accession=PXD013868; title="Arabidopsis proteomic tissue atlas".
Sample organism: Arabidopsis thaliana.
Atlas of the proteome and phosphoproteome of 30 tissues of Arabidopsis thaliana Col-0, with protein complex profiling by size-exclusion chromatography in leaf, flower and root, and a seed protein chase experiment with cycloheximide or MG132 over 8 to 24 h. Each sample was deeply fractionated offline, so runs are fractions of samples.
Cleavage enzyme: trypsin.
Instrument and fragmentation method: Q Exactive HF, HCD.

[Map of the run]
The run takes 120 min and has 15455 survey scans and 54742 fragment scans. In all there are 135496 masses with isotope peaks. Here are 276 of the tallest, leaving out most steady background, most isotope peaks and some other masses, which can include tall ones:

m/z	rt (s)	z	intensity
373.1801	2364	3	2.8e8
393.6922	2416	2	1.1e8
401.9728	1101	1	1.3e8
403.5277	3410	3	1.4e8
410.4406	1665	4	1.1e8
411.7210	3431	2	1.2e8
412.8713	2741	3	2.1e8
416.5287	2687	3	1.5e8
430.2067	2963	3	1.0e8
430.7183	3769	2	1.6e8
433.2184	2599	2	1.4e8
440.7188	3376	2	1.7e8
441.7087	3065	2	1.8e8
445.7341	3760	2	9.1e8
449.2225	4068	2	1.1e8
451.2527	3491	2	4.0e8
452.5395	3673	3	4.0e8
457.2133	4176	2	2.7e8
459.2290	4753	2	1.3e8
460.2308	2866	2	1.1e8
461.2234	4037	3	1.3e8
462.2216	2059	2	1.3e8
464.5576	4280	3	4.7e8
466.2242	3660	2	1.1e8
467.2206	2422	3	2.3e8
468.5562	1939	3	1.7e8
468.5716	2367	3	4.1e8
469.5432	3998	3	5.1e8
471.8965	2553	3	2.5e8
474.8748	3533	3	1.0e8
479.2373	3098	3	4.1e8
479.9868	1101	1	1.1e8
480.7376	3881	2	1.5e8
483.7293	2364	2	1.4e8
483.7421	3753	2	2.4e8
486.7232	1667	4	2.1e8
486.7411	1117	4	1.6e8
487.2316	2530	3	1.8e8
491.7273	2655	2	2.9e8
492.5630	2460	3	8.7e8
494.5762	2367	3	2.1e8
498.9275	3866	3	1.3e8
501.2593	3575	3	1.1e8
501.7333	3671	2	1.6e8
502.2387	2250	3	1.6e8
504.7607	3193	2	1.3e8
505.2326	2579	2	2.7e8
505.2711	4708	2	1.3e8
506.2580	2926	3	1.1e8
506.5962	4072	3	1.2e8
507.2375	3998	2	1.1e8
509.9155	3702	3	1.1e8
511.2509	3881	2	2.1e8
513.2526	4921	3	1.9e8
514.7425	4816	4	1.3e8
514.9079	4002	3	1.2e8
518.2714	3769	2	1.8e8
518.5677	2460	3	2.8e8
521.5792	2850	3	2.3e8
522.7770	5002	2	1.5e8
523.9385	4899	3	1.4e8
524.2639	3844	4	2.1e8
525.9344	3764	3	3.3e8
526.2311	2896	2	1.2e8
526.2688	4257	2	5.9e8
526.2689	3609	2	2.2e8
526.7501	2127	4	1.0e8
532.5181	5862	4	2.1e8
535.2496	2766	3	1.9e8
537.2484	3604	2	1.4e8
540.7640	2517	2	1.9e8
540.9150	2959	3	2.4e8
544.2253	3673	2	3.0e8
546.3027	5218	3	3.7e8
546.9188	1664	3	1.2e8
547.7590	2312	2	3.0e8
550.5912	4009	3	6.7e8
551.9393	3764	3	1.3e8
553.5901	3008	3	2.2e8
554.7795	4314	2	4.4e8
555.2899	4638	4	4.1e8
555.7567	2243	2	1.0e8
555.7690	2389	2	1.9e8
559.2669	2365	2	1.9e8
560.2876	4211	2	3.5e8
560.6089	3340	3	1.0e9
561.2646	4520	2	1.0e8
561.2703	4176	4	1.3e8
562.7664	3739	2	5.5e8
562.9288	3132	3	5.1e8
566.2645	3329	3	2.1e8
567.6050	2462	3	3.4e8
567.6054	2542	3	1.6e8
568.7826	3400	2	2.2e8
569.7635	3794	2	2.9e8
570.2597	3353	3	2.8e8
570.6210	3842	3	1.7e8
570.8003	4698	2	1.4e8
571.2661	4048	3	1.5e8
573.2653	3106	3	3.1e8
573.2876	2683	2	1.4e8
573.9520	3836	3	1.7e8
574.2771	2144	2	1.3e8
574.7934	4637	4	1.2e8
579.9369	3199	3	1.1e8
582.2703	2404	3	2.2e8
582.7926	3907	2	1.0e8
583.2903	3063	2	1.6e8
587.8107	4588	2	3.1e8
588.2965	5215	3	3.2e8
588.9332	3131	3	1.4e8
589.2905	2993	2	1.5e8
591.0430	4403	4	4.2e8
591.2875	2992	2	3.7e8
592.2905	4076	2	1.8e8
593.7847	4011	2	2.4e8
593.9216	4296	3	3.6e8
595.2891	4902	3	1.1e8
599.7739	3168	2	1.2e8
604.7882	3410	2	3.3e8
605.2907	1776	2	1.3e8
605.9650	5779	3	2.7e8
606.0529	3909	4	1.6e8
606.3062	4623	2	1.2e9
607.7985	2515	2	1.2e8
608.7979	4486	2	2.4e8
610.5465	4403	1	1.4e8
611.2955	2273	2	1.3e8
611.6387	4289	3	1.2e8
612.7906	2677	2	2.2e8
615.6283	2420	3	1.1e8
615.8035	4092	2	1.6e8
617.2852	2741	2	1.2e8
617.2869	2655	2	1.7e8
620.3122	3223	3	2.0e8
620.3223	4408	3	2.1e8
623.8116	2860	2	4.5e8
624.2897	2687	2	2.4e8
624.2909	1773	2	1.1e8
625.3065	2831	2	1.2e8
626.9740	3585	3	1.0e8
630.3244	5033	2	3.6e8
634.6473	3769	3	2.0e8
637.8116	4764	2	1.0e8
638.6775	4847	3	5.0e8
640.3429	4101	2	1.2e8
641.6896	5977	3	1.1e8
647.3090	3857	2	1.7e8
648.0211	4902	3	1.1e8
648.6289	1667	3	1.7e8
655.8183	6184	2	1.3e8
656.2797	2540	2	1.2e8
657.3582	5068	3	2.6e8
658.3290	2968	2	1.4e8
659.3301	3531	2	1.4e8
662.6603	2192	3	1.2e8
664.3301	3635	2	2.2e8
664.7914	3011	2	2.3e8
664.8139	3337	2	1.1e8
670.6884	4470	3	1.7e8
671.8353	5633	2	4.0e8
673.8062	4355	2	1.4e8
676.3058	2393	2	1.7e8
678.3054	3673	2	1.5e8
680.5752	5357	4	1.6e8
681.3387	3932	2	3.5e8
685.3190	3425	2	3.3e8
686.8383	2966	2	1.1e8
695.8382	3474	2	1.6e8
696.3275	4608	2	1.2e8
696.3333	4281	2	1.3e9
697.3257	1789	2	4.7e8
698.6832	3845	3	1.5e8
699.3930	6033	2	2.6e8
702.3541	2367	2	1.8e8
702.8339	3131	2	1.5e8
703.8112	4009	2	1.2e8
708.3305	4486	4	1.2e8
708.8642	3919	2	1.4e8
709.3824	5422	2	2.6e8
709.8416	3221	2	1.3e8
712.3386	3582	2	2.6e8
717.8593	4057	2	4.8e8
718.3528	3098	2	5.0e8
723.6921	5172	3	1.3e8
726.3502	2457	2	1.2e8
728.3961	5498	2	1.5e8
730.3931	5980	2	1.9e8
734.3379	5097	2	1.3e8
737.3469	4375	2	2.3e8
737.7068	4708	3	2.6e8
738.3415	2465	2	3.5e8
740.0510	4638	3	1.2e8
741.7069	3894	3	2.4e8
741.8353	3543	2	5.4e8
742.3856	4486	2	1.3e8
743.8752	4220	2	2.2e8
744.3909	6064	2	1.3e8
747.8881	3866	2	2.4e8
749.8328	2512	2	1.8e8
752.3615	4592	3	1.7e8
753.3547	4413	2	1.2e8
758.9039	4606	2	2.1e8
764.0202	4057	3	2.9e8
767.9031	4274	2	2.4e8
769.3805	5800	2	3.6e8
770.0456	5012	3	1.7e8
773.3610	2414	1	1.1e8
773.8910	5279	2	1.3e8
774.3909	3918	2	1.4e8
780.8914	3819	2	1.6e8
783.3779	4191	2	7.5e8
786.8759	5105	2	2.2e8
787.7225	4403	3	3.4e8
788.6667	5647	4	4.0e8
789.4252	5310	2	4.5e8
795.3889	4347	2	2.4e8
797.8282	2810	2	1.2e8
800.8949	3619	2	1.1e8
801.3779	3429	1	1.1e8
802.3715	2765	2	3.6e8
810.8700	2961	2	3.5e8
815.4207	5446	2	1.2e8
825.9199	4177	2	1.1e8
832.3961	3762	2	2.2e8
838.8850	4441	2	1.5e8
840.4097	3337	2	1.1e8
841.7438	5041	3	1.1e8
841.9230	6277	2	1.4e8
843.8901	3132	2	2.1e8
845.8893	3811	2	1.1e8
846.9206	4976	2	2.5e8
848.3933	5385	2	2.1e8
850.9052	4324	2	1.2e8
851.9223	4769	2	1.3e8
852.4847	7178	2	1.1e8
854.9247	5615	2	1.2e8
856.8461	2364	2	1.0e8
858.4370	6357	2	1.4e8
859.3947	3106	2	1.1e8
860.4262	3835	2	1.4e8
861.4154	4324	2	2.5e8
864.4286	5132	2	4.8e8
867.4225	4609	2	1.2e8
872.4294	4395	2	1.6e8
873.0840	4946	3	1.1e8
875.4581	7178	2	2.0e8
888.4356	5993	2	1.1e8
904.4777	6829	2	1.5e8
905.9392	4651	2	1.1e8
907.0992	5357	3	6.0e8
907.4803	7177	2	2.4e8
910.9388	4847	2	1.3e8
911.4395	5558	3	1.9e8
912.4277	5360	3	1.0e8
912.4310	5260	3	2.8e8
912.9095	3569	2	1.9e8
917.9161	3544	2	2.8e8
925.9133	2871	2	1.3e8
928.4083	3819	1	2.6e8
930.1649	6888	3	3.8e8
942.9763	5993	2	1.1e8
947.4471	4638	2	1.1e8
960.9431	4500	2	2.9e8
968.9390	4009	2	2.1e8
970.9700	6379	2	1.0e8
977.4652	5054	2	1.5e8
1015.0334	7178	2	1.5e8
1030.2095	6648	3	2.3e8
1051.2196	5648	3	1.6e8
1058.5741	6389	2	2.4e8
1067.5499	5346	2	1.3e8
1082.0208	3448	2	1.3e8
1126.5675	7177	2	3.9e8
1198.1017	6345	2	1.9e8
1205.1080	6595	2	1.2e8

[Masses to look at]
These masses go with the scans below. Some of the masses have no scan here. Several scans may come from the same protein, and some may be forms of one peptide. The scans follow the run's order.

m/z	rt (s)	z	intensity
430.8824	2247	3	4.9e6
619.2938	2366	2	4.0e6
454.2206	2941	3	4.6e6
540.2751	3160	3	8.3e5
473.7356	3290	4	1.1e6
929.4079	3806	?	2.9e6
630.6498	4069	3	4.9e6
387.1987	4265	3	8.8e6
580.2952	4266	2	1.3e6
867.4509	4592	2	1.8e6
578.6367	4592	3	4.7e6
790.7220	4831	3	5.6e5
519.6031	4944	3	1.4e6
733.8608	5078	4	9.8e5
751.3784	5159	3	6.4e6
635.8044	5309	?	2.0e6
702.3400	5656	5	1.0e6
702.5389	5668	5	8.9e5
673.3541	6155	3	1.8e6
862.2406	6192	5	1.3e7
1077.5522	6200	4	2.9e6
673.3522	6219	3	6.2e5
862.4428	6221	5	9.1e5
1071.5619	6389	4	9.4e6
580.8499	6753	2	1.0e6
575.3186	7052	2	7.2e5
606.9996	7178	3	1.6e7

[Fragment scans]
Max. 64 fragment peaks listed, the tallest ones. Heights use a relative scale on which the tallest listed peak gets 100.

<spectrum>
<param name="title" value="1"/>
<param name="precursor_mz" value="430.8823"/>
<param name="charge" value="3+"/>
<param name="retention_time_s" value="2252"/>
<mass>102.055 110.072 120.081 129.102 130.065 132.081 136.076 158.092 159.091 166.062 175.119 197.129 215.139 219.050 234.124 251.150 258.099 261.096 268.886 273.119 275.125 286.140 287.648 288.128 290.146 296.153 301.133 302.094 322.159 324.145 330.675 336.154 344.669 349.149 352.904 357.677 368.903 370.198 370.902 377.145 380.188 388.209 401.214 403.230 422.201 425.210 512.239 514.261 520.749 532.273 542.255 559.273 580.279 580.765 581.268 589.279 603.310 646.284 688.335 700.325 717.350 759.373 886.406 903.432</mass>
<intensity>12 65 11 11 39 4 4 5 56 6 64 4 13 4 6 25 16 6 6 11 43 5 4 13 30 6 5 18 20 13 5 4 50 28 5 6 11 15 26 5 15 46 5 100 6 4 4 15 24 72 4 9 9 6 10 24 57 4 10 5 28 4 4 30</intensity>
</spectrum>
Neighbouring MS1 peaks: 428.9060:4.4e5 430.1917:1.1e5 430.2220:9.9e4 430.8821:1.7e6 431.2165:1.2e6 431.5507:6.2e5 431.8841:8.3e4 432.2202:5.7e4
What it could be: {"IHHWNAELDR": 0.99}
Protein: E3 ubiquitin-protein ligase BRE1-like 2 (HUB2, Q9C895)
Ion assignments: imm E 102.055, imm H 110.072, y1-NH3 158.092, imm W 159.091, y1 175.119, b2 251.150, y2-NH3 273.119, HH internal 275.125, b4++ 287.648, y2 290.146, HW-CO internal 296.153, HW internal 324.145, b5-NH3++ 336.154, b5++ 344.669, b3-H2O 370.198, b6++ 380.188, b3 388.209, y3 403.230, precursor-NH3+++ 425.210, y8-NH3++ 512.239, y4-H2O 514.261, y8++ 520.749, y4 532.273, y9-H2O++ 580.279, y9-NH3++ 580.765, y9++ 589.279, y5 603.310, b5 688.335, y6-NH3 700.325, y6 717.350, b6 759.373, y7-NH3 886.406, y7 903.432

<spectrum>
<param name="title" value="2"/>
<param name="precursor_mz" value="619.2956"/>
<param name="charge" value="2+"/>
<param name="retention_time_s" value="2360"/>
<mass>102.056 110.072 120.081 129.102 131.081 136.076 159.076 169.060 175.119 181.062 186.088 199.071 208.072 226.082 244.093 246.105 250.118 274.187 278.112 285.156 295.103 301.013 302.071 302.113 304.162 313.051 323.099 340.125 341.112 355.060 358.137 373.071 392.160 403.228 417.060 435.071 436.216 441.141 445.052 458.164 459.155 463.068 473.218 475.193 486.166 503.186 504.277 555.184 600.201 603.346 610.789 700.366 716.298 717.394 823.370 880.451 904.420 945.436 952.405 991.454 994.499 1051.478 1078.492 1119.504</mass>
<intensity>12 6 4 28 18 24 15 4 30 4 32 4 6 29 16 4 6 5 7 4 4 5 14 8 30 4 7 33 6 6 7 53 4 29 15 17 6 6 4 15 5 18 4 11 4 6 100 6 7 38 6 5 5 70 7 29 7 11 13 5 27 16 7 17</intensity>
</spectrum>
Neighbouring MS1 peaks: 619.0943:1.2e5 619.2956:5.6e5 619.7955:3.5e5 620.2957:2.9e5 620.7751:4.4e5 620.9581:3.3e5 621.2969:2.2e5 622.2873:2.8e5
What it could be: {"ENNYNVTVER": 0.99}
Protein: Protein HYPER-SENSITIVITY-RELATED 4 (HSR4, Q8VZG2)
Ion assignments: a1 102.056, imm Y 136.076, y1 175.119, b2-H2O 226.082, b2 244.093, NY-CO internal 250.118, NY internal 278.112, y2 304.162, b3-H2O 340.125, b3-NH3 341.112, b3 358.137, y3 403.228, b4-H2O 503.186, y4 504.277, y5 603.346, y6-NH3 700.366, b6-H2O 716.298, y6 717.394, y7 880.451, y8 994.499

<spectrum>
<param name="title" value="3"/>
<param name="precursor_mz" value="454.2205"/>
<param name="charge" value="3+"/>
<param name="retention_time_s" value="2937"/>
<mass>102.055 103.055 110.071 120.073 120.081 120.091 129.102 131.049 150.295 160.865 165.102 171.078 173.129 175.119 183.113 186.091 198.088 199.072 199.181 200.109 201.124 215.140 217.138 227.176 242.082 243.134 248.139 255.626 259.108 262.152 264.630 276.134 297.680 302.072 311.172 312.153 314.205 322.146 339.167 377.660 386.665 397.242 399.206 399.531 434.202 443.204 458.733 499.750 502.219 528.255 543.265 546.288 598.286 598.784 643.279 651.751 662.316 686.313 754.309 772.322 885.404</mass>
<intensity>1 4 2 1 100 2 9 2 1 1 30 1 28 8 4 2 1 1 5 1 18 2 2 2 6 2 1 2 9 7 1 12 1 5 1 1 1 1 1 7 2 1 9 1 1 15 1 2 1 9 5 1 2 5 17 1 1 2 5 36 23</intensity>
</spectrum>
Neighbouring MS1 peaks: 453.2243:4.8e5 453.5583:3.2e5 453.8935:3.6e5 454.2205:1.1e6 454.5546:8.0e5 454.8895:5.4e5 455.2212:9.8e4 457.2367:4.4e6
What it could be: {"FQSLIEDEHSR": 0.99}
Protein: Protein NETWORKED 1A (NET1A, Q9LUI2)
Ion assignments: imm E 102.055, imm H 110.071, imm F 120.081, SL-CO internal 173.129, y1 175.119, SL-H2O internal 183.113, LI-CO internal 199.181, y3++ 200.109, SL internal 201.124, IE-CO internal 215.140, LI internal 227.176, IE internal 243.134, a2 248.139, y4-H2O++ 255.626, b2-NH3 259.108, y2 262.152, y4++ 264.630, b2 276.134, SLI internal 314.205, y5++ 322.146, y6-H2O++ 377.660, y6++ 386.665, y3 399.206, y7-H2O++ 434.202, y7++ 443.204, y8++ 499.750, y4 528.255, y9++ 543.265, y10-H2O++ 598.286, y10-NH3++ 598.784, y5 643.279, y6-H2O 754.309, y6 772.322, y7 885.404

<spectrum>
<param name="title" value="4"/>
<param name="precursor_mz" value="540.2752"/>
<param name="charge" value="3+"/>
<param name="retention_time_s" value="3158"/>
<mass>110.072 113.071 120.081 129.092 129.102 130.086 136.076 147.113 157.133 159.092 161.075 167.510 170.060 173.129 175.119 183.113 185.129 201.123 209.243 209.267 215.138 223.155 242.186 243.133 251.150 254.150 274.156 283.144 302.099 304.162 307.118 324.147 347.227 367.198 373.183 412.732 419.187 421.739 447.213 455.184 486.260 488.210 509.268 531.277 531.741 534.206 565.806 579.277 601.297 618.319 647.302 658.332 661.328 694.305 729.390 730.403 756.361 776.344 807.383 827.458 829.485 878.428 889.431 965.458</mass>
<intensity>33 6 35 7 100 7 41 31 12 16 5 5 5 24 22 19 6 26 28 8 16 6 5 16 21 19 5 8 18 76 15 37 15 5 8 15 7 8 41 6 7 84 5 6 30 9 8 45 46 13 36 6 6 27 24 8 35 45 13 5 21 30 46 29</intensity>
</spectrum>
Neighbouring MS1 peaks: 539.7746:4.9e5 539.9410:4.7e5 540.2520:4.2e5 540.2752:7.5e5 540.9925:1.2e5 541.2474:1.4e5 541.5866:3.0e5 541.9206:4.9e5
What it could be: {"RTDDIKLELDDER isolated at M+1": 0.99}
Protein: E3 ubiquitin-protein ligase BRE1-like 2 (HUB2, Q9C895)
Ion assignments: y1 175.119, y2 304.162, b3 373.183, b7-H2O++ 412.732, y3 419.187, b7++ 421.739, b8++ 486.260, b4 488.210, y8++ 509.268, y4 534.206, y9++ 565.806, b5 601.297, y5 647.302, b6 729.390, y6 776.344, y7 889.431

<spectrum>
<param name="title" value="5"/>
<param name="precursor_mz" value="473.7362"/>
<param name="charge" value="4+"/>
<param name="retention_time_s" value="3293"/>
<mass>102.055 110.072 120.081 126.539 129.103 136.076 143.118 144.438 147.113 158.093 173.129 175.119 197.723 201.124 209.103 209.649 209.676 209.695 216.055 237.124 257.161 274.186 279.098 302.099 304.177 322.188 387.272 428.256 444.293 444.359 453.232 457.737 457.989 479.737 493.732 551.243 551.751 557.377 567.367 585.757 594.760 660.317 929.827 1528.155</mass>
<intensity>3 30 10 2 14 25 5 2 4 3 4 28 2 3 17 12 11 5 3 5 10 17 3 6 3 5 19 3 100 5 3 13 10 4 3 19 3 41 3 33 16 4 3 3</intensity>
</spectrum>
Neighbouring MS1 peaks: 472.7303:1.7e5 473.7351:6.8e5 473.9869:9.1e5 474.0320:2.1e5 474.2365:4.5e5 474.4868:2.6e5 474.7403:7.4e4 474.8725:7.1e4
What it could be: {"HALKDEEYDSM[Oxidation]LGIVR": 0.99}
Protein: Gamma carbonic anhydrase 1, mitochondrial (GAMMACA1, Q9FWR5)
Ion assignments: imm E 102.055, imm H 110.072, imm Y 136.076, y1-NH3 158.093, y1 175.119, b2 209.103, y2-NH3 257.161, y2 274.186, YD internal 279.098, b3-H2O 304.177, b3 322.188, y3 387.272, y4 444.293, precursor-CH4SO++++ 457.737, precursor-CH4SO++++ isotope 457.989, b8++ 493.732, b9++ 551.243, y5 557.377, b10-H2O++ 585.757, b10++ 594.760

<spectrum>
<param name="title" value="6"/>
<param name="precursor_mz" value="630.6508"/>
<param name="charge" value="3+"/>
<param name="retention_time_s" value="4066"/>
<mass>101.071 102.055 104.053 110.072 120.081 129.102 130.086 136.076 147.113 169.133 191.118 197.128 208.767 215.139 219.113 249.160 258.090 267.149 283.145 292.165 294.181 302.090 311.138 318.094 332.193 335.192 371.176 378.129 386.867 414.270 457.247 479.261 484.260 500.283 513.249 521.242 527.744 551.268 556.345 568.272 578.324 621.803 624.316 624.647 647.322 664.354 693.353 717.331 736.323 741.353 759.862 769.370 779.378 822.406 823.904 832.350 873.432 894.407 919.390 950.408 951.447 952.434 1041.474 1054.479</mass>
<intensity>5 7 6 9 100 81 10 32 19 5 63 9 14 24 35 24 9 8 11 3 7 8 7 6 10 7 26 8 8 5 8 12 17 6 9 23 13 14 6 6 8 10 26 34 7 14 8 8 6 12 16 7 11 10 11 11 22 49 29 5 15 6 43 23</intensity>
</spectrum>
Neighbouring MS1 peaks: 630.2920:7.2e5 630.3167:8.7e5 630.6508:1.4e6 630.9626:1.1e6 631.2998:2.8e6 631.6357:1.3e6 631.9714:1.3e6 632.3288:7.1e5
What it could be: {"EIKFEYKEEDVFGQK isolated at M+1": 0.99}
Protein: Glutathione S-transferase U27 (GSTU27, Q9LZG7)
Ion assignments: imm Q 101.071, a1 102.055, imm F 120.081, y1-H2O 129.102, y1-NH3 130.086, imm Y 136.076, y1 147.113, a2 215.139, y3 332.193, y4 479.261, b4-H2O 500.283, KFEY internal 568.272, y5 578.324, y10++ 621.803, precursor-H2O+++ 624.316, precursor-NH3+++ 624.647, y6 693.353, y12++ 759.862, b12++ 779.378, y7 822.406, y13++ 823.904, y8 951.447

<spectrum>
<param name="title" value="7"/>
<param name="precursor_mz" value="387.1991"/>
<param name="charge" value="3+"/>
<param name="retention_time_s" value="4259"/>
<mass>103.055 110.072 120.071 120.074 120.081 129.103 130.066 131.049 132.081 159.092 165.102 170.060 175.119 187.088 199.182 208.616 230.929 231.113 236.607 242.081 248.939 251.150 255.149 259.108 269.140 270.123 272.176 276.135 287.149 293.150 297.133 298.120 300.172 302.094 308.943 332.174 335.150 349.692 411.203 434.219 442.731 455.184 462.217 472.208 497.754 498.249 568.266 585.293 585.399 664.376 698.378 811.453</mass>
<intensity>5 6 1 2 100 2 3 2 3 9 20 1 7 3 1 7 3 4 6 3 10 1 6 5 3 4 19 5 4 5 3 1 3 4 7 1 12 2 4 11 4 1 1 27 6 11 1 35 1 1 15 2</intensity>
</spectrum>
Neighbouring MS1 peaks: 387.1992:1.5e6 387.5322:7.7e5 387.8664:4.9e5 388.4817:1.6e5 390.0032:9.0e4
What it could be: {"FQWILHC[Carbamidomethyl]R": 0.99}
Protein: Protein HYPER-SENSITIVITY-RELATED 4 (HSR4, Q8VZG2)
Ion assignments: imm H 110.072, imm F 120.081, imm W 159.092, y1 175.119, y3++ 236.607, LH internal 251.150, b2-NH3 259.108, WI-CO internal 272.176, b2 276.135, y4++ 293.150, WI internal 300.172, y2 335.150, y5++ 349.692, a3 434.219, y6++ 442.731, y3-NH3 455.184, b3 462.217, y3 472.208, y7-NH3++ 498.249, y4-NH3 568.266, y4 585.293, y5 698.378

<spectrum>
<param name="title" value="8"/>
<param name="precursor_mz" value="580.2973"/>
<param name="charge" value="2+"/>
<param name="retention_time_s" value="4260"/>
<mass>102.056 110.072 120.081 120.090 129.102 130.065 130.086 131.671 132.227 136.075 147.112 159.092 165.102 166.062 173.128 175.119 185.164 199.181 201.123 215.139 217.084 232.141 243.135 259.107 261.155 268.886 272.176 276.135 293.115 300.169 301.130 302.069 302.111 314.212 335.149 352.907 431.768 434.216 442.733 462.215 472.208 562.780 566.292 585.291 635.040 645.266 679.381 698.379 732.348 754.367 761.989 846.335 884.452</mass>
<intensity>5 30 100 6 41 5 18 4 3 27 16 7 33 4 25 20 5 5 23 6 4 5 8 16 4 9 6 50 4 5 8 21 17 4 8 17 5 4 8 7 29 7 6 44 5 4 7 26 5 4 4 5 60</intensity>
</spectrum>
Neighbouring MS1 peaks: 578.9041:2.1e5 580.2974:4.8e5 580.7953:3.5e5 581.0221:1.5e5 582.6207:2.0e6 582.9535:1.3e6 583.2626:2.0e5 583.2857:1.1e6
Same neutral mass as scan 7, in a different charge state and at about the same time. Shared peaks include scan 7's b2, b3, y1, y2, y3, y4, y5 and y6++.
What it could be: {"FQWILHC[Carbamidomethyl]R": 0.99}
Protein: Protein HYPER-SENSITIVITY-RELATED 4 (HSR4, Q8VZG2)
Ion assignments: imm H 110.072, imm F 120.081, imm W 159.092, y1 175.119, b2-NH3 259.107, WI-CO internal 272.176, b2 276.135, WI internal 300.169, y2 335.149, a3 434.216, y6++ 442.733, b3 462.215, y3 472.208, y4 585.291, y5 698.379, y6 884.452

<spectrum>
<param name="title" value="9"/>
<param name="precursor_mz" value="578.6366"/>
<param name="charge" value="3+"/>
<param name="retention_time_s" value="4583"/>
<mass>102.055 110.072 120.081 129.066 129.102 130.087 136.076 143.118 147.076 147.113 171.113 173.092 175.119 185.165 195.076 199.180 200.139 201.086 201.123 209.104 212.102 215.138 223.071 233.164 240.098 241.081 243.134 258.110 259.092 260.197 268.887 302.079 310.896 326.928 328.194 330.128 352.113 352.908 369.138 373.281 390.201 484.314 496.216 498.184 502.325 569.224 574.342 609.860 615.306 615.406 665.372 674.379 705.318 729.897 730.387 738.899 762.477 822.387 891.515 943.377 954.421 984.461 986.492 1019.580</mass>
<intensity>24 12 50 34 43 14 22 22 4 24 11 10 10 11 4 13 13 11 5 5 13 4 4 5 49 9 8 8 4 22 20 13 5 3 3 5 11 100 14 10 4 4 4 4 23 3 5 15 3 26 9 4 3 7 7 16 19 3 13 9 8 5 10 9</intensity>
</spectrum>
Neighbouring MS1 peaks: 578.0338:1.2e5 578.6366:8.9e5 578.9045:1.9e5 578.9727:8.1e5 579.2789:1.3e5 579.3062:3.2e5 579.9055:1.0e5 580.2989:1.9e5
What it could be: {"EQEEAKQEFIEILK": 0.99}
Protein: Glutathione S-transferase U27 (GSTU27, Q9LZG7)
Ion assignments: a1 102.055, imm F 120.081, y1-H2O 129.102, y1-NH3 130.087, y1 147.113, EA-CO internal 173.092, AK internal 200.139, EA internal 201.086, IE-CO internal 215.138, b2-H2O 240.098, b2-NH3 241.081, IE internal 243.134, b2 258.110, EE internal 259.092, y2 260.197, EEA internal 330.128, b3-H2O 369.138, y3 373.281, EFI internal 390.201, y4-H2O 484.314, b4-H2O 498.184, y4 502.325, b5-H2O 569.224, y9++ 574.342, y10++ 609.860, y5 615.406, y11-H2O++ 665.372, y11++ 674.379, y12-H2O++ 729.897, y12-NH3++ 730.387, y12++ 738.899, y6 762.477, y7 891.515, b8-H2O 954.421, y8 1019.580

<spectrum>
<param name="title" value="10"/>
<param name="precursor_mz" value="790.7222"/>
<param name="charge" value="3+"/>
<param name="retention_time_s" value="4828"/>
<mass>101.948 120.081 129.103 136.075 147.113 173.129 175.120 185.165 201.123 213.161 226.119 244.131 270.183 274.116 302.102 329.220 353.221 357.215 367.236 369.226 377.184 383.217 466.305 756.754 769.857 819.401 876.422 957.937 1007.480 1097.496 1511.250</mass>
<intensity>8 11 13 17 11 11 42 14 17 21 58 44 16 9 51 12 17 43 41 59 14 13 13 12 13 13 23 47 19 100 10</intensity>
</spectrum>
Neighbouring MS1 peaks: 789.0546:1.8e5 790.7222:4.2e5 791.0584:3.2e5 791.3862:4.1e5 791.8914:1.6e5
What it could be: {"GSVLVYNVMDLQSHSEIDAHR": 0.90}
Protein: Autophagy-related protein 18b (ATG18B, Q8H1Q8)
Ion assignments: imm Y 136.075, y1 175.120, VL-CO internal 185.165, VL internal 213.161, b3-H2O 226.119, b3 244.131, a4 329.220, b4 357.215, VYN internal 377.184, y3 383.217, y13++ 769.857, y15++ 876.422, y17++ 1007.480

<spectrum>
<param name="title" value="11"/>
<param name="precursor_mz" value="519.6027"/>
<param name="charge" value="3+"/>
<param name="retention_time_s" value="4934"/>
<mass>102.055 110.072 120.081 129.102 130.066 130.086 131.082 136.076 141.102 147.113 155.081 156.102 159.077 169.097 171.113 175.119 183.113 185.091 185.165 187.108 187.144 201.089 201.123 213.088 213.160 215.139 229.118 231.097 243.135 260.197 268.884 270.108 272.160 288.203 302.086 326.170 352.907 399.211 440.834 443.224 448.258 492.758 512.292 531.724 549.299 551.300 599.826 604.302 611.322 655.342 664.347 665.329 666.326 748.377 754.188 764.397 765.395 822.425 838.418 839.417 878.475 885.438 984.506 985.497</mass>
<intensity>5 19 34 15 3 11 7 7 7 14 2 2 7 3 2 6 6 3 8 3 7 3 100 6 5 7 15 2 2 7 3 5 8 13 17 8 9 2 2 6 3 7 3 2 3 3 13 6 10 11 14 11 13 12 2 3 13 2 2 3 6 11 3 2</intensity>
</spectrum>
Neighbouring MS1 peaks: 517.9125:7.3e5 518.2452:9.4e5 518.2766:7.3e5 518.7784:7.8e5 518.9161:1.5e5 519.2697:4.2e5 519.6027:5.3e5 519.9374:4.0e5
What it could be: {"DLETIVHHYGMLK isolated at M+1": 0.99}
Protein: Protein NETWORKED 1A (NET1A, Q9LUI2)
Ion assignments: imm E 102.055, imm H 110.072, y1-H2O 129.102, y1-NH3 130.086, imm Y 136.076, y1 147.113, IV-CO internal 185.165, TI-CO internal 187.144, a2 201.123, ET-H2O internal 213.088, IV internal 213.160, TI internal 215.139, b2 229.118, ET internal 231.097, LE internal 243.135, y2 260.197, y7++ 443.224, y4 448.258, y8++ 492.758, y9++ 549.299, y10++ 599.826, y5 611.322, y11-H2O++ 655.342, y11++ 664.347, y6 748.377, y7 885.438, y8 984.506

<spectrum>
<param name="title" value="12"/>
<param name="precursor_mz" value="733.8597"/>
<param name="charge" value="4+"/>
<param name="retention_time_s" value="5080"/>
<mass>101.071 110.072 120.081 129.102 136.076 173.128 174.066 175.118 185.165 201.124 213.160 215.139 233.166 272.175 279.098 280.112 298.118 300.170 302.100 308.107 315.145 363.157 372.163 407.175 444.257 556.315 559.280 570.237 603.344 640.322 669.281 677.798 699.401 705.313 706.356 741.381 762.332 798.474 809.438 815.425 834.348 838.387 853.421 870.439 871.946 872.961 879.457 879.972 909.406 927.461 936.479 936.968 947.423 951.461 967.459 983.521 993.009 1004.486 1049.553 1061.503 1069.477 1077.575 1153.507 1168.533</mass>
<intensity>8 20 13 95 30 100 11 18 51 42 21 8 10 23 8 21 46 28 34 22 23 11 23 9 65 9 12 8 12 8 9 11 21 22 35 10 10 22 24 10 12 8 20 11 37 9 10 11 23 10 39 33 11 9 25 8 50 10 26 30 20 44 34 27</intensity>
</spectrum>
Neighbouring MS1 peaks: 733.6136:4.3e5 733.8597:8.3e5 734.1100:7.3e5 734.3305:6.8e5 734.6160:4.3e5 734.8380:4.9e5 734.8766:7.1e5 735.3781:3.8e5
What it could be: {"TVEDQC[Carbamidomethyl]TLLESSNETLKLEADGLTHK isolated at M+1": 0.85}
Protein: Protein NETWORKED 1A (NET1A, Q9LUI2)
Ion assignments: imm Q 101.071, imm H 110.072, y1-H2O 129.102, a2 173.128, b2 201.124, y10++ 556.315, y7 741.381, y8-NH3 853.421, y8 870.439, y16++ 871.946, y17-H2O++ 927.461, y17++ 936.479, b8 947.423, y9 983.521, y18++ 993.009, y19++ 1049.553

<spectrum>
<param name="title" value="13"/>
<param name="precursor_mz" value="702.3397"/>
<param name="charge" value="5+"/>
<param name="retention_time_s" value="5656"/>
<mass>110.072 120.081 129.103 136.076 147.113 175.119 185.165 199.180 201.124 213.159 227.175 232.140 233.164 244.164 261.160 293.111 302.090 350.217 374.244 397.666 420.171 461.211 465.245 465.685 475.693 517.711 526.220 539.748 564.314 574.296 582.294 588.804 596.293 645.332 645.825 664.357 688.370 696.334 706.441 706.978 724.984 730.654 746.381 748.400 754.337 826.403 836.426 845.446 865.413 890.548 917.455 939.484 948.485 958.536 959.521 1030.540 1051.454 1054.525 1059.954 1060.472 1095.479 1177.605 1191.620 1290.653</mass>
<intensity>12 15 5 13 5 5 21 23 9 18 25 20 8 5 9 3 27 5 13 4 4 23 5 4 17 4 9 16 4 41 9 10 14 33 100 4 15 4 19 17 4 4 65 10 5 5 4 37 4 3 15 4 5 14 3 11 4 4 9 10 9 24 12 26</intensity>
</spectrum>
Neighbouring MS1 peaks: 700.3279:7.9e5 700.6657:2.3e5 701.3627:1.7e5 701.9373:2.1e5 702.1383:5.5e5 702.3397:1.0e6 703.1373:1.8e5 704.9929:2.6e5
What it could be: {"GHHDDM[Oxidation]LQTAELVHQSSTDAASSLLVTALNDGR isolated at M+2": 0.90}
Protein: Calmodulin calcium-dependent NAD kinase (NADKC, Q0WUY1)
Ion assignments: imm H 110.072, y1 175.119, y2 232.140, LVH internal 350.217, y4 461.211, b8++ 475.693, b9++ 526.220, y5 574.296, y6 645.332, b19+++ 706.978, b20+++ 730.654, y7 746.381, b21+++ 754.337, y8 845.446, y9 958.536, b19-NH3++ 1051.454, b19++ 1059.954, b20++ 1095.479

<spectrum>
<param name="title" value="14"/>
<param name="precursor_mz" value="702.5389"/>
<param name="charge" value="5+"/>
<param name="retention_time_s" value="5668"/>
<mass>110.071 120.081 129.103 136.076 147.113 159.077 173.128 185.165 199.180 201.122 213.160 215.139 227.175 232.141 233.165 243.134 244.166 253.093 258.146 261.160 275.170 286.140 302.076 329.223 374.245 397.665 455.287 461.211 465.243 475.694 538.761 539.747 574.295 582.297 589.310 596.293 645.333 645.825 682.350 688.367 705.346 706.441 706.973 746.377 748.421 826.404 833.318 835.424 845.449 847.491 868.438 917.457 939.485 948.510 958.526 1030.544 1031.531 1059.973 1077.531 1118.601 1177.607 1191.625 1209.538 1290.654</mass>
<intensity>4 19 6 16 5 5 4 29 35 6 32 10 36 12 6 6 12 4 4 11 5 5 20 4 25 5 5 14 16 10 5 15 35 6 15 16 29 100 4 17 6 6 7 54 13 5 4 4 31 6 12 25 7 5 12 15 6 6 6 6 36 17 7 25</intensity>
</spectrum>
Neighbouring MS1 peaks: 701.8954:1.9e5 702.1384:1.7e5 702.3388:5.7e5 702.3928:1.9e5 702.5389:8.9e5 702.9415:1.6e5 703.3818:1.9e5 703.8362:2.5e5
What it could be: {"GHHDDM[Oxidation]LQTAELVHQSSTDAASSLLVTALNDGR isolated at M+3": 0.85}
Protein: Calmodulin calcium-dependent NAD kinase (NADKC, Q0WUY1)
Ion assignments: imm H 110.071, y2 232.141, y4 461.211, b8++ 475.694, y5 574.295, y6 645.333, b19+++ 706.973, y7 746.377, y8 845.449, y9 958.526

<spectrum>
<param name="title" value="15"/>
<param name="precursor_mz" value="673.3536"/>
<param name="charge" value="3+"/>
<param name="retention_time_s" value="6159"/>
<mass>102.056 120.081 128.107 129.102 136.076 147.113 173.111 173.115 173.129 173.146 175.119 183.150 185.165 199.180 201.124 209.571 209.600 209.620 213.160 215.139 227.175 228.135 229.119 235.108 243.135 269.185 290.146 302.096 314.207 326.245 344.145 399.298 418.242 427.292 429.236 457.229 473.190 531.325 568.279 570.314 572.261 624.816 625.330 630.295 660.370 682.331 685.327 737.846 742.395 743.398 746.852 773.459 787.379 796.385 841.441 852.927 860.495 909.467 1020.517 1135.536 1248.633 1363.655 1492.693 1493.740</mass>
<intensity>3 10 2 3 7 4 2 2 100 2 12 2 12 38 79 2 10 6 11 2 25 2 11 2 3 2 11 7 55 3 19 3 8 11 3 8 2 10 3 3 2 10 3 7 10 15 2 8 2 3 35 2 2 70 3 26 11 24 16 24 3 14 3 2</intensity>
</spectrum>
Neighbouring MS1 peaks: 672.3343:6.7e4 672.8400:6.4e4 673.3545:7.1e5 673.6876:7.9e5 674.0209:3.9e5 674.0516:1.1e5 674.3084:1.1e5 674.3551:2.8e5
What it could be: {"SILIVEDIDC[Carbamidomethyl]SLELKDR": 0.99}
Protein: Protein HYPER-SENSITIVITY-RELATED 4 (HSR4, Q8VZG2)
Ion assignments: imm E 102.056, a2 173.129, y1 175.119, IV-CO internal 185.165, IL-CO internal 199.180, b2 201.124, IV internal 213.160, LE-CO internal 215.139, IL internal 227.175, VE internal 229.119, LE internal 243.135, y2 290.146, b3 314.207, LIV internal 326.245, VED internal 344.145, a4 399.298, y3 418.242, b4 427.292, IVED internal 457.229, EDID internal 473.190, y4 531.325, y9++ 568.279, y10++ 624.816, y5 660.370, y11++ 682.331, y12-H2O++ 737.846, y12++ 746.852, y6 773.459, y13-H2O++ 787.379, y13++ 796.385, y14++ 852.927, y15++ 909.467, y8 1020.517, y9 1135.536, y10 1248.633, y11 1363.655, y12 1492.693

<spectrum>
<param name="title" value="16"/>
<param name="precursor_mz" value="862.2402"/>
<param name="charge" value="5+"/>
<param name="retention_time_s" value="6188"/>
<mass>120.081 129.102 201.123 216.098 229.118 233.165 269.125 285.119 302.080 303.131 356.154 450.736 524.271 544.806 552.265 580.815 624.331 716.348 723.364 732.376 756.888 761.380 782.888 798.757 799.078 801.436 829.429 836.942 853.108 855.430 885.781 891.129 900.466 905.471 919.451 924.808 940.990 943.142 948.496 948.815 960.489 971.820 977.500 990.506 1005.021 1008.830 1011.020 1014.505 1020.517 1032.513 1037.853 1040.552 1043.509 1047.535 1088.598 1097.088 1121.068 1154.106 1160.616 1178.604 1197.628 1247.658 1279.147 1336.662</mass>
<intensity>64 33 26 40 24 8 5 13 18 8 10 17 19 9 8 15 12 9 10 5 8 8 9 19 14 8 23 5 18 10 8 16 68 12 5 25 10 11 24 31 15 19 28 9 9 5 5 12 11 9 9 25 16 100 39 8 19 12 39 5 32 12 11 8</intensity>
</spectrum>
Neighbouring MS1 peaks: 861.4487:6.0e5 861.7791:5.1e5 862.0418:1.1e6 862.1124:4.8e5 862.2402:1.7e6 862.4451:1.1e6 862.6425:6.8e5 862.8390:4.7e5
What it could be: {"KLTDEEIAFISQSATNYSNLAQAHAAENAKPLNVIEFEK isolated at M+2": 0.75, "KLTDEEIAFISQSATN[Deamidated]YSNLAQAHAAENAKPLNVIEFEK isolated at M+1": 0.20}
The 1 Da shift has two readings: isotope or deamidation.
Protein: Gamma carbonic anhydrase 1, mitochondrial (GAMMACA1, Q9FWR5)
Ion assignments, assuming the first: imm F 120.081, y1-H2O 129.102, IS internal 201.123, SQ internal 216.098, SQS-H2O internal 285.119, SQS internal 303.131, b8++ 450.736, b9++ 524.271, y9++ 544.806, y4 552.265, b10++ 580.815, b11++ 624.331, b6 716.348, b13-NH3++ 723.364, y22+++ 798.757, y14++ 801.436, b7 829.429, y15++ 836.942, y23+++ 853.108, y24+++ 891.129, b8 900.466, y16++ 905.471, y25+++ 924.808, y17++ 940.990, y26+++ 948.496, y27+++ 977.500, y18++ 1005.021, y19++ 1040.552, b9 1047.535, y9 1088.598, y20++ 1097.088, y21++ 1154.106, b10 1160.616, y22++ 1197.628, b11 1247.658, y23++ 1279.147

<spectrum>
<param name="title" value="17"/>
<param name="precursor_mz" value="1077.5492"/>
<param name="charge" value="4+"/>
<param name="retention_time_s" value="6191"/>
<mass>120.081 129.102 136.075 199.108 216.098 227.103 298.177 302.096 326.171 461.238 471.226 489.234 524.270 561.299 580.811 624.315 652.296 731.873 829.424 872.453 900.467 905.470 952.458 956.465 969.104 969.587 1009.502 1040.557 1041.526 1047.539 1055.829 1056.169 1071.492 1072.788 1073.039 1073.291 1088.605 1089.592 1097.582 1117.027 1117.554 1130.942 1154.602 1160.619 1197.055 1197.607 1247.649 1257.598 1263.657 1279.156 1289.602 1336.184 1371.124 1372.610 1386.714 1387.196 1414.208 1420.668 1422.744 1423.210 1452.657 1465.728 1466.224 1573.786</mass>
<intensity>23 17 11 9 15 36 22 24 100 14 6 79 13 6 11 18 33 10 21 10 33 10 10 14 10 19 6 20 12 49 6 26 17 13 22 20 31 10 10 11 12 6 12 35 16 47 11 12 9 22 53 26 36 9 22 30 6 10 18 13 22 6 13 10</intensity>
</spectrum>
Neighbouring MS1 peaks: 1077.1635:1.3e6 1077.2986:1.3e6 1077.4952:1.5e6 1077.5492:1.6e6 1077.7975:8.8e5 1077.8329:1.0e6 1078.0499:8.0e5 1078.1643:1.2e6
What it could be: {"KLTDEEIAFISQSATNYSNLAQAHAAENAKPLNVIEFEK isolated at M+2": 0.85}
Protein: Gamma carbonic anhydrase 1, mitochondrial (GAMMACA1, Q9FWR5)
Ion assignments: imm F 120.081, y1-H2O 129.102, imm Y 136.075, EIAF internal 461.238, b9++ 524.270, b10++ 580.811, b13++ 731.873, b7 829.424, b8 900.467, y16++ 905.470, b17++ 956.465, y19++ 1040.557, b9 1047.539, precursor-NH3++++ 1072.788, precursor-NH3++++ isotope 1073.039, precursor-NH3++++ 2nd isotope 1073.291, y9 1088.605, b10 1160.619, y22++ 1197.607, b11 1247.649, y23++ 1279.156, y24++ 1336.184, y25++ 1386.714, y27++ 1465.728, y27++ isotope 1466.224

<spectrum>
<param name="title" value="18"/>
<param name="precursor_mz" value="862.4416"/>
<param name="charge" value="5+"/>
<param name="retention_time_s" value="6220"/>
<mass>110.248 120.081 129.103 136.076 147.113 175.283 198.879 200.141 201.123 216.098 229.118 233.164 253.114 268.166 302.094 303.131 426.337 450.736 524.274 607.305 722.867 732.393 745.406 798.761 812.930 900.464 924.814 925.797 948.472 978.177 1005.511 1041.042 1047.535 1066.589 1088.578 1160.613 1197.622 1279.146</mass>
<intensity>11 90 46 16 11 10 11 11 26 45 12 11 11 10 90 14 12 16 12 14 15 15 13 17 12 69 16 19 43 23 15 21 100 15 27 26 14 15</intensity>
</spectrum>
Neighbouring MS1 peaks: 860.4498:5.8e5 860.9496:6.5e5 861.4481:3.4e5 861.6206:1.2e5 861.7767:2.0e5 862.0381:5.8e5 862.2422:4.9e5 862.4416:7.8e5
What it could be: {"KLTDEEIAFISQSATNYSNLAQAHAAENAKPLNVIEFEK isolated at M+3": 0.80}
Protein: Gamma carbonic anhydrase 1, mitochondrial (GAMMACA1, Q9FWR5), if the peptide is right
Ion assignments: imm F 120.081, y1-H2O 129.103, imm Y 136.076, y1 147.113, AK internal 200.141, IS internal 201.123, SQ internal 216.098, SQS internal 303.131, b8++ 450.736, b9++ 524.274, b13-H2O++ 722.867, y22+++ 798.761, b8 900.464, y25+++ 924.814, b26+++ 925.797, y26+++ 948.472, b9 1047.535, y9 1088.578, b10 1160.613, y22++ 1197.622, y23++ 1279.146

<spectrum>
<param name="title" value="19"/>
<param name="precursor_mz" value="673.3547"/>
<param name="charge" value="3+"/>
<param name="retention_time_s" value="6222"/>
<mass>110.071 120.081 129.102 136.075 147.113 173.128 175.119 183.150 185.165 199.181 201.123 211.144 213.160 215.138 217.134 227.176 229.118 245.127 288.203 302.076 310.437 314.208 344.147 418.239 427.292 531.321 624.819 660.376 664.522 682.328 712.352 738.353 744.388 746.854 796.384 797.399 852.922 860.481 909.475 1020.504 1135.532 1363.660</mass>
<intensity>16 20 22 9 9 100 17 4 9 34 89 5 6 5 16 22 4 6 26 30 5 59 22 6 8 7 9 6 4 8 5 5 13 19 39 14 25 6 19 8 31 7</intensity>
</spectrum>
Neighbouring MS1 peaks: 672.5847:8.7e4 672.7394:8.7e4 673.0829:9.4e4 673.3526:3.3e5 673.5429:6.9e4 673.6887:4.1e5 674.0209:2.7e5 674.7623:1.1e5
Same precursor as scan 15. Shared peaks include scan 15's y9, y10++, y11, y11++, y12++, y13++, y14++ and y15++.
What it could be: {"SILIVEDIDC[Carbamidomethyl]SLELKDR": 0.99}
Protein: Protein HYPER-SENSITIVITY-RELATED 4 (HSR4, Q8VZG2)
Ion assignments: a2 173.128, y1 175.119, IV-CO internal 185.165, IL-CO internal 199.181, b2 201.123, IV internal 213.160, IL internal 227.176, VE internal 229.118, b3 314.208, VED internal 344.147, y3 418.239, b4 427.292, y4 531.321, y10++ 624.819, y5 660.376, y11++ 682.328, y12++ 746.854, y13++ 796.384, y14++ 852.922, y7 860.481, y15++ 909.475, y8 1020.504, y9 1135.532, y11 1363.660

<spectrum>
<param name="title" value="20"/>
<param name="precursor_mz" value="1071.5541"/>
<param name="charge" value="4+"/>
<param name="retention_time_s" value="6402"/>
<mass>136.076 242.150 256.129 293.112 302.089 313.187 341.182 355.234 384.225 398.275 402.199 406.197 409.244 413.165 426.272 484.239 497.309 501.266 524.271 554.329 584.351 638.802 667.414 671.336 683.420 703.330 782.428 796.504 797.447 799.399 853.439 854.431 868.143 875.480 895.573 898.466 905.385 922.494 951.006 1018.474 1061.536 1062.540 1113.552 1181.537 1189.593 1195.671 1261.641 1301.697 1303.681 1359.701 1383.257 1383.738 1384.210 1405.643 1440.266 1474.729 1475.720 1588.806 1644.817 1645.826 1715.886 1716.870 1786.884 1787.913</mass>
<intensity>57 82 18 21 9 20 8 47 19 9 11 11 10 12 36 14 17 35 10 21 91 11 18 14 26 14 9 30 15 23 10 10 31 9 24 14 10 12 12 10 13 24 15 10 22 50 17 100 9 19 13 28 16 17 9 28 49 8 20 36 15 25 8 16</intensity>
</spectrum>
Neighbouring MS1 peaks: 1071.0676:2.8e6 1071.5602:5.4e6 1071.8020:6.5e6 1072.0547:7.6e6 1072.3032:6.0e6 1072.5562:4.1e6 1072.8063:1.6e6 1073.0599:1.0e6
What it could be: {"VSSLNPDAESIYELYPDPSQLSKPGSVWNDVVLVPSRPK": 0.90}
Protein: Calmodulin calcium-dependent NAD kinase (NADKC, Q0WUY1)
Ion assignments: imm Y 136.076, b3-H2O 256.129, YE internal 293.112, SKP internal 313.187, PGSV internal 341.182, SSLN internal 402.199, IYE internal 406.197, PDAE internal 413.165, b5-NH3 484.239, b5 501.266, y5 584.351, y6 683.420, y7 796.504, y22+++ 797.447, y24+++ 868.143, y16++ 875.480, y8 895.573, y25+++ 922.494, b11 1113.552, y22++ 1195.671, y34+++ 1261.641, y24++ 1301.697, y25++ 1383.257, b13 1405.643
Probably co-isolated: IQLAAGIDGIQYVQFDYVK/2 at m/z 1071.07, with b2 242.150, b3 355.234, y3 409.244, b4 426.272, b5 497.309, y4 524.271, b6 554.329, b7 667.414, y5 671.336, y6 799.399, y7 898.466, y8 1061.536, y9 1189.593, y11 1359.701, y12 1474.729, y14 1644.817

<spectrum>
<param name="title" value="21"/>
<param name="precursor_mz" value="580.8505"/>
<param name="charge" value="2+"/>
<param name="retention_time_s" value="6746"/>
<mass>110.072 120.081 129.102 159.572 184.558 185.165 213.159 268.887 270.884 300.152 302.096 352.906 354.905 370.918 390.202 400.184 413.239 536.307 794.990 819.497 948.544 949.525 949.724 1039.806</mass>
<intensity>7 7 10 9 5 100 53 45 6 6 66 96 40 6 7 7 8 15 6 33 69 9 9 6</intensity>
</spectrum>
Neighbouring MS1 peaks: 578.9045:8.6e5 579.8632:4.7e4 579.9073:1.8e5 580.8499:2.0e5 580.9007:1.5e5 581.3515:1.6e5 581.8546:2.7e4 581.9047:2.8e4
What it could be: {"VLEGLIEFLK": 0.90}
Protein: Protein HYPER-SENSITIVITY-RELATED 4 (HSR4, Q8VZG2)
Ion assignments: imm F 120.081, y1-H2O 129.102, a2 185.165, b2 213.159, IEF internal 390.202, LEGL internal 413.239, y4 536.307, y7 819.497, y8 948.544

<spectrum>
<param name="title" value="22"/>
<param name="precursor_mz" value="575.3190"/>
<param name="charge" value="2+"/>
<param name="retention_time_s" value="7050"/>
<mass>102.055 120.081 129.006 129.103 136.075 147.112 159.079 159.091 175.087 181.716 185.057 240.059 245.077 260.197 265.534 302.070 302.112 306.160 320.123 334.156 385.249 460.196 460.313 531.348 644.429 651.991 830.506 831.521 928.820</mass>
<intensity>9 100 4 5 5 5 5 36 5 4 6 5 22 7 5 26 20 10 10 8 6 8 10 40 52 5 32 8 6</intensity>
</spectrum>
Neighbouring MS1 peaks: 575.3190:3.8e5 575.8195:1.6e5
What it could be: {"GDFWLASLLK": 0.99}
Protein: Transducin family protein / WD-40 repeat family protein (At2g46560, F4IJ68)
Ion assignments: imm F 120.081, y1-H2O 129.103, y1 147.112, imm W 159.091, y2 260.197, b3-H2O 302.112, FW-CO internal 306.160, b3 320.123, FW internal 334.156, y4 460.313, y5 531.348, y6 644.429, y7 830.506

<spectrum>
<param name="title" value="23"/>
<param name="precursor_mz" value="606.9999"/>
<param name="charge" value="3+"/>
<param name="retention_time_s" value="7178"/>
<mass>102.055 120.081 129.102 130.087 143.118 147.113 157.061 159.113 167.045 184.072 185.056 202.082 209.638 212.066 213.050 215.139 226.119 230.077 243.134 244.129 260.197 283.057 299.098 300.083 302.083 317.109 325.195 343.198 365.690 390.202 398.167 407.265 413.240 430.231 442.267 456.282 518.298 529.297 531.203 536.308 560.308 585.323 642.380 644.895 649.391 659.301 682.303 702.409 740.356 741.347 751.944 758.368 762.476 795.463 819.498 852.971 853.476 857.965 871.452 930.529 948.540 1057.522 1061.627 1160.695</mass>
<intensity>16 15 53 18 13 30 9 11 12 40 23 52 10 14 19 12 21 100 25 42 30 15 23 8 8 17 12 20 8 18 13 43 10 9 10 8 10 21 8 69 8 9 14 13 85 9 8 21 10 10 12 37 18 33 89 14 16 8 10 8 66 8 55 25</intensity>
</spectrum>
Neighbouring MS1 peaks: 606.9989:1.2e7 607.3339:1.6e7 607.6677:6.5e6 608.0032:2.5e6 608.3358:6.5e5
Against scan 21, the neutral mass is about 658.29 Da heavier. Recurring here: scan 21's y4, y7 and y8. Moved by the same mass: scan 21's b2 to 871.452 (b8 here).
What it could be: {"NDSVDKVLEGLIEFLK": 0.99}
Protein: Protein HYPER-SENSITIVITY-RELATED 4 (HSR4, Q8VZG2)
Ion assignments: imm E 102.055, imm F 120.081, y1-H2O 129.102, y1-NH3 130.087, y1 147.113, a2 202.082, b2-H2O 212.066, b2-NH3 213.050, LE-CO internal 215.139, b2 230.077, LE internal 243.134, DK internal 244.129, y2 260.197, b3-H2O 299.098, b3-NH3 300.083, b3 317.109, y5++ 325.195, VDK internal 343.198, IEF internal 390.202, b4-H2O 398.167, y3 407.265, LEGL internal 413.240, SVDK internal 430.231, VDKV internal 442.267, DKVL internal 456.282, y4-H2O 518.298, b5 531.203, y4 536.308, y11++ 644.895, y5 649.391, b6 659.301, y12++ 702.409, b7-H2O 740.356, b7-NH3 741.347, y13++ 751.944, b7 758.368, y6 762.476, y14++ 795.463, y7 819.498, y15++ 852.971, y15++ isotope 853.476, b8 871.452, y8-H2O 930.529, y8 948.540, b10 1057.522, y9 1061.627, y10 1160.695

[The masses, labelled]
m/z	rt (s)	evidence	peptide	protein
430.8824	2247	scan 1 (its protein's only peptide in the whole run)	IHHWNAELDR	HUB2 (rests on one peptide)
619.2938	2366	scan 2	ENNYNVTVER	HSR4
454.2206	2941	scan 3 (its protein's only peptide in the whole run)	FQSLIEDEHSR	NET1A (rests on one peptide)
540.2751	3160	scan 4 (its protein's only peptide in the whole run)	RTDDIKLELDDER isolated at M+1	HUB2 (rests on one peptide)
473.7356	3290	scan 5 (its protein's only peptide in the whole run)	HALKDEEYDSM[Oxidation]LGIVR	GAMMACA1 (rests on one peptide)
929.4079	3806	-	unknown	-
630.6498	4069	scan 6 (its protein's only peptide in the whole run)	EIKFEYKEEDVFGQK isolated at M+1	GSTU27 (rests on one peptide)
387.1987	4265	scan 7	FQWILHC[Carbamidomethyl]R	HSR4
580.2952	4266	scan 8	FQWILHC[Carbamidomethyl]R	HSR4
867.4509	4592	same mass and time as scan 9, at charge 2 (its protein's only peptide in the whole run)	EQEEAKQEFIEILK	GSTU27 (rests on one peptide)
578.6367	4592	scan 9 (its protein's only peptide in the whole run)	EQEEAKQEFIEILK	GSTU27 (rests on one peptide)
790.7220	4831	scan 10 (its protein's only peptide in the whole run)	GSVLVYNVMDLQSHSEIDAHR	ATG18B (rests on one peptide)
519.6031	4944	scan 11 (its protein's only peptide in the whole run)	DLETIVHHYGMLK isolated at M+1	NET1A (rests on one peptide)
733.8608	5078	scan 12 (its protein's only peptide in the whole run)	TVEDQC[Carbamidomethyl]TLLESSNETLKLEADGLTHK isolated at M+1	NET1A (rests on one peptide)
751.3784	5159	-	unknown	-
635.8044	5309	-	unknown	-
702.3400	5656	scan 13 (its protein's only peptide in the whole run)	GHHDDM[Oxidation]LQTAELVHQSSTDAASSLLVTALNDGR isolated at M+2	NADKC (rests on one peptide)
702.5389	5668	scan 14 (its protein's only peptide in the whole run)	GHHDDM[Oxidation]LQTAELVHQSSTDAASSLLVTALNDGR isolated at M+3	NADKC (rests on one peptide)
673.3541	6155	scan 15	SILIVEDIDC[Carbamidomethyl]SLELKDR	HSR4
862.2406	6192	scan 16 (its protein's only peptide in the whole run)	KLTDEEIAFISQSATNYSNLAQAHAAENAKPLNVIEFEK isolated at M+2 (uncertain)	GAMMACA1 (rests on one peptide)
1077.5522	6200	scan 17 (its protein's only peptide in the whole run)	KLTDEEIAFISQSATNYSNLAQAHAAENAKPLNVIEFEK isolated at M+2	GAMMACA1 (rests on one peptide)
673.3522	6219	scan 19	SILIVEDIDC[Carbamidomethyl]SLELKDR	HSR4
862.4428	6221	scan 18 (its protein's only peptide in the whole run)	KLTDEEIAFISQSATNYSNLAQAHAAENAKPLNVIEFEK isolated at M+3 (uncertain)	GAMMACA1, if the peptide is right (rests on one peptide)
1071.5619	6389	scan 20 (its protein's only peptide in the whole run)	VSSLNPDAESIYELYPDPSQLSKPGSVWNDVVLVPSRPK	NADKC (rests on one peptide)
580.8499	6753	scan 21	VLEGLIEFLK	HSR4
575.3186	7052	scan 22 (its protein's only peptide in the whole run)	GDFWLASLLK	Transducin family protein / WD-40 repeat family protein (F4IJ68) (rests on one peptide)
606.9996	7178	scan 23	NDSVDKVLEGLIEFLK	HSR4

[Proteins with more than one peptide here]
- Scans 1 and 4: 2 peptides of E3 ubiquitin-protein ligase BRE1-like 2 (HUB2, Q9C895). These scans cover residues 387-396 and 791-803 of its 900 residues.
- Scans 2, 7, 8, 15, 19, 21 and 23: 5 peptides of Protein HYPER-SENSITIVITY-RELATED 4 (HSR4, Q8VZG2). These scans cover residues 148-157, 170-177, 352-368 and 484-499 of its 576 residues.
- Scans 3, 11 and 12: 3 peptides of Protein NETWORKED 1A (NET1A, Q9LUI2). These scans cover residues 388-413, 431-441 and 972-984 of its 1728 residues.
- Scans 5, 16 and 17: 2 peptides of Gamma carbonic anhydrase 1, mitochondrial (GAMMACA1, Q9FWR5). These scans cover residues 191-229 and 235-250 of its 275 residues. Scan 18 may belong here too.
- Scans 6 and 9: 2 peptides of Glutathione S-transferase U27 (GSTU27, Q9LZG7). These scans cover residues 28-42 and 124-137 of its 227 residues.
- Scans 13, 14 and 20: 2 peptides of Calmodulin calcium-dependent NAD kinase (NADKC, Q0WUY1). These scans cover residues 286-318 and 477-515 of its 534 residues.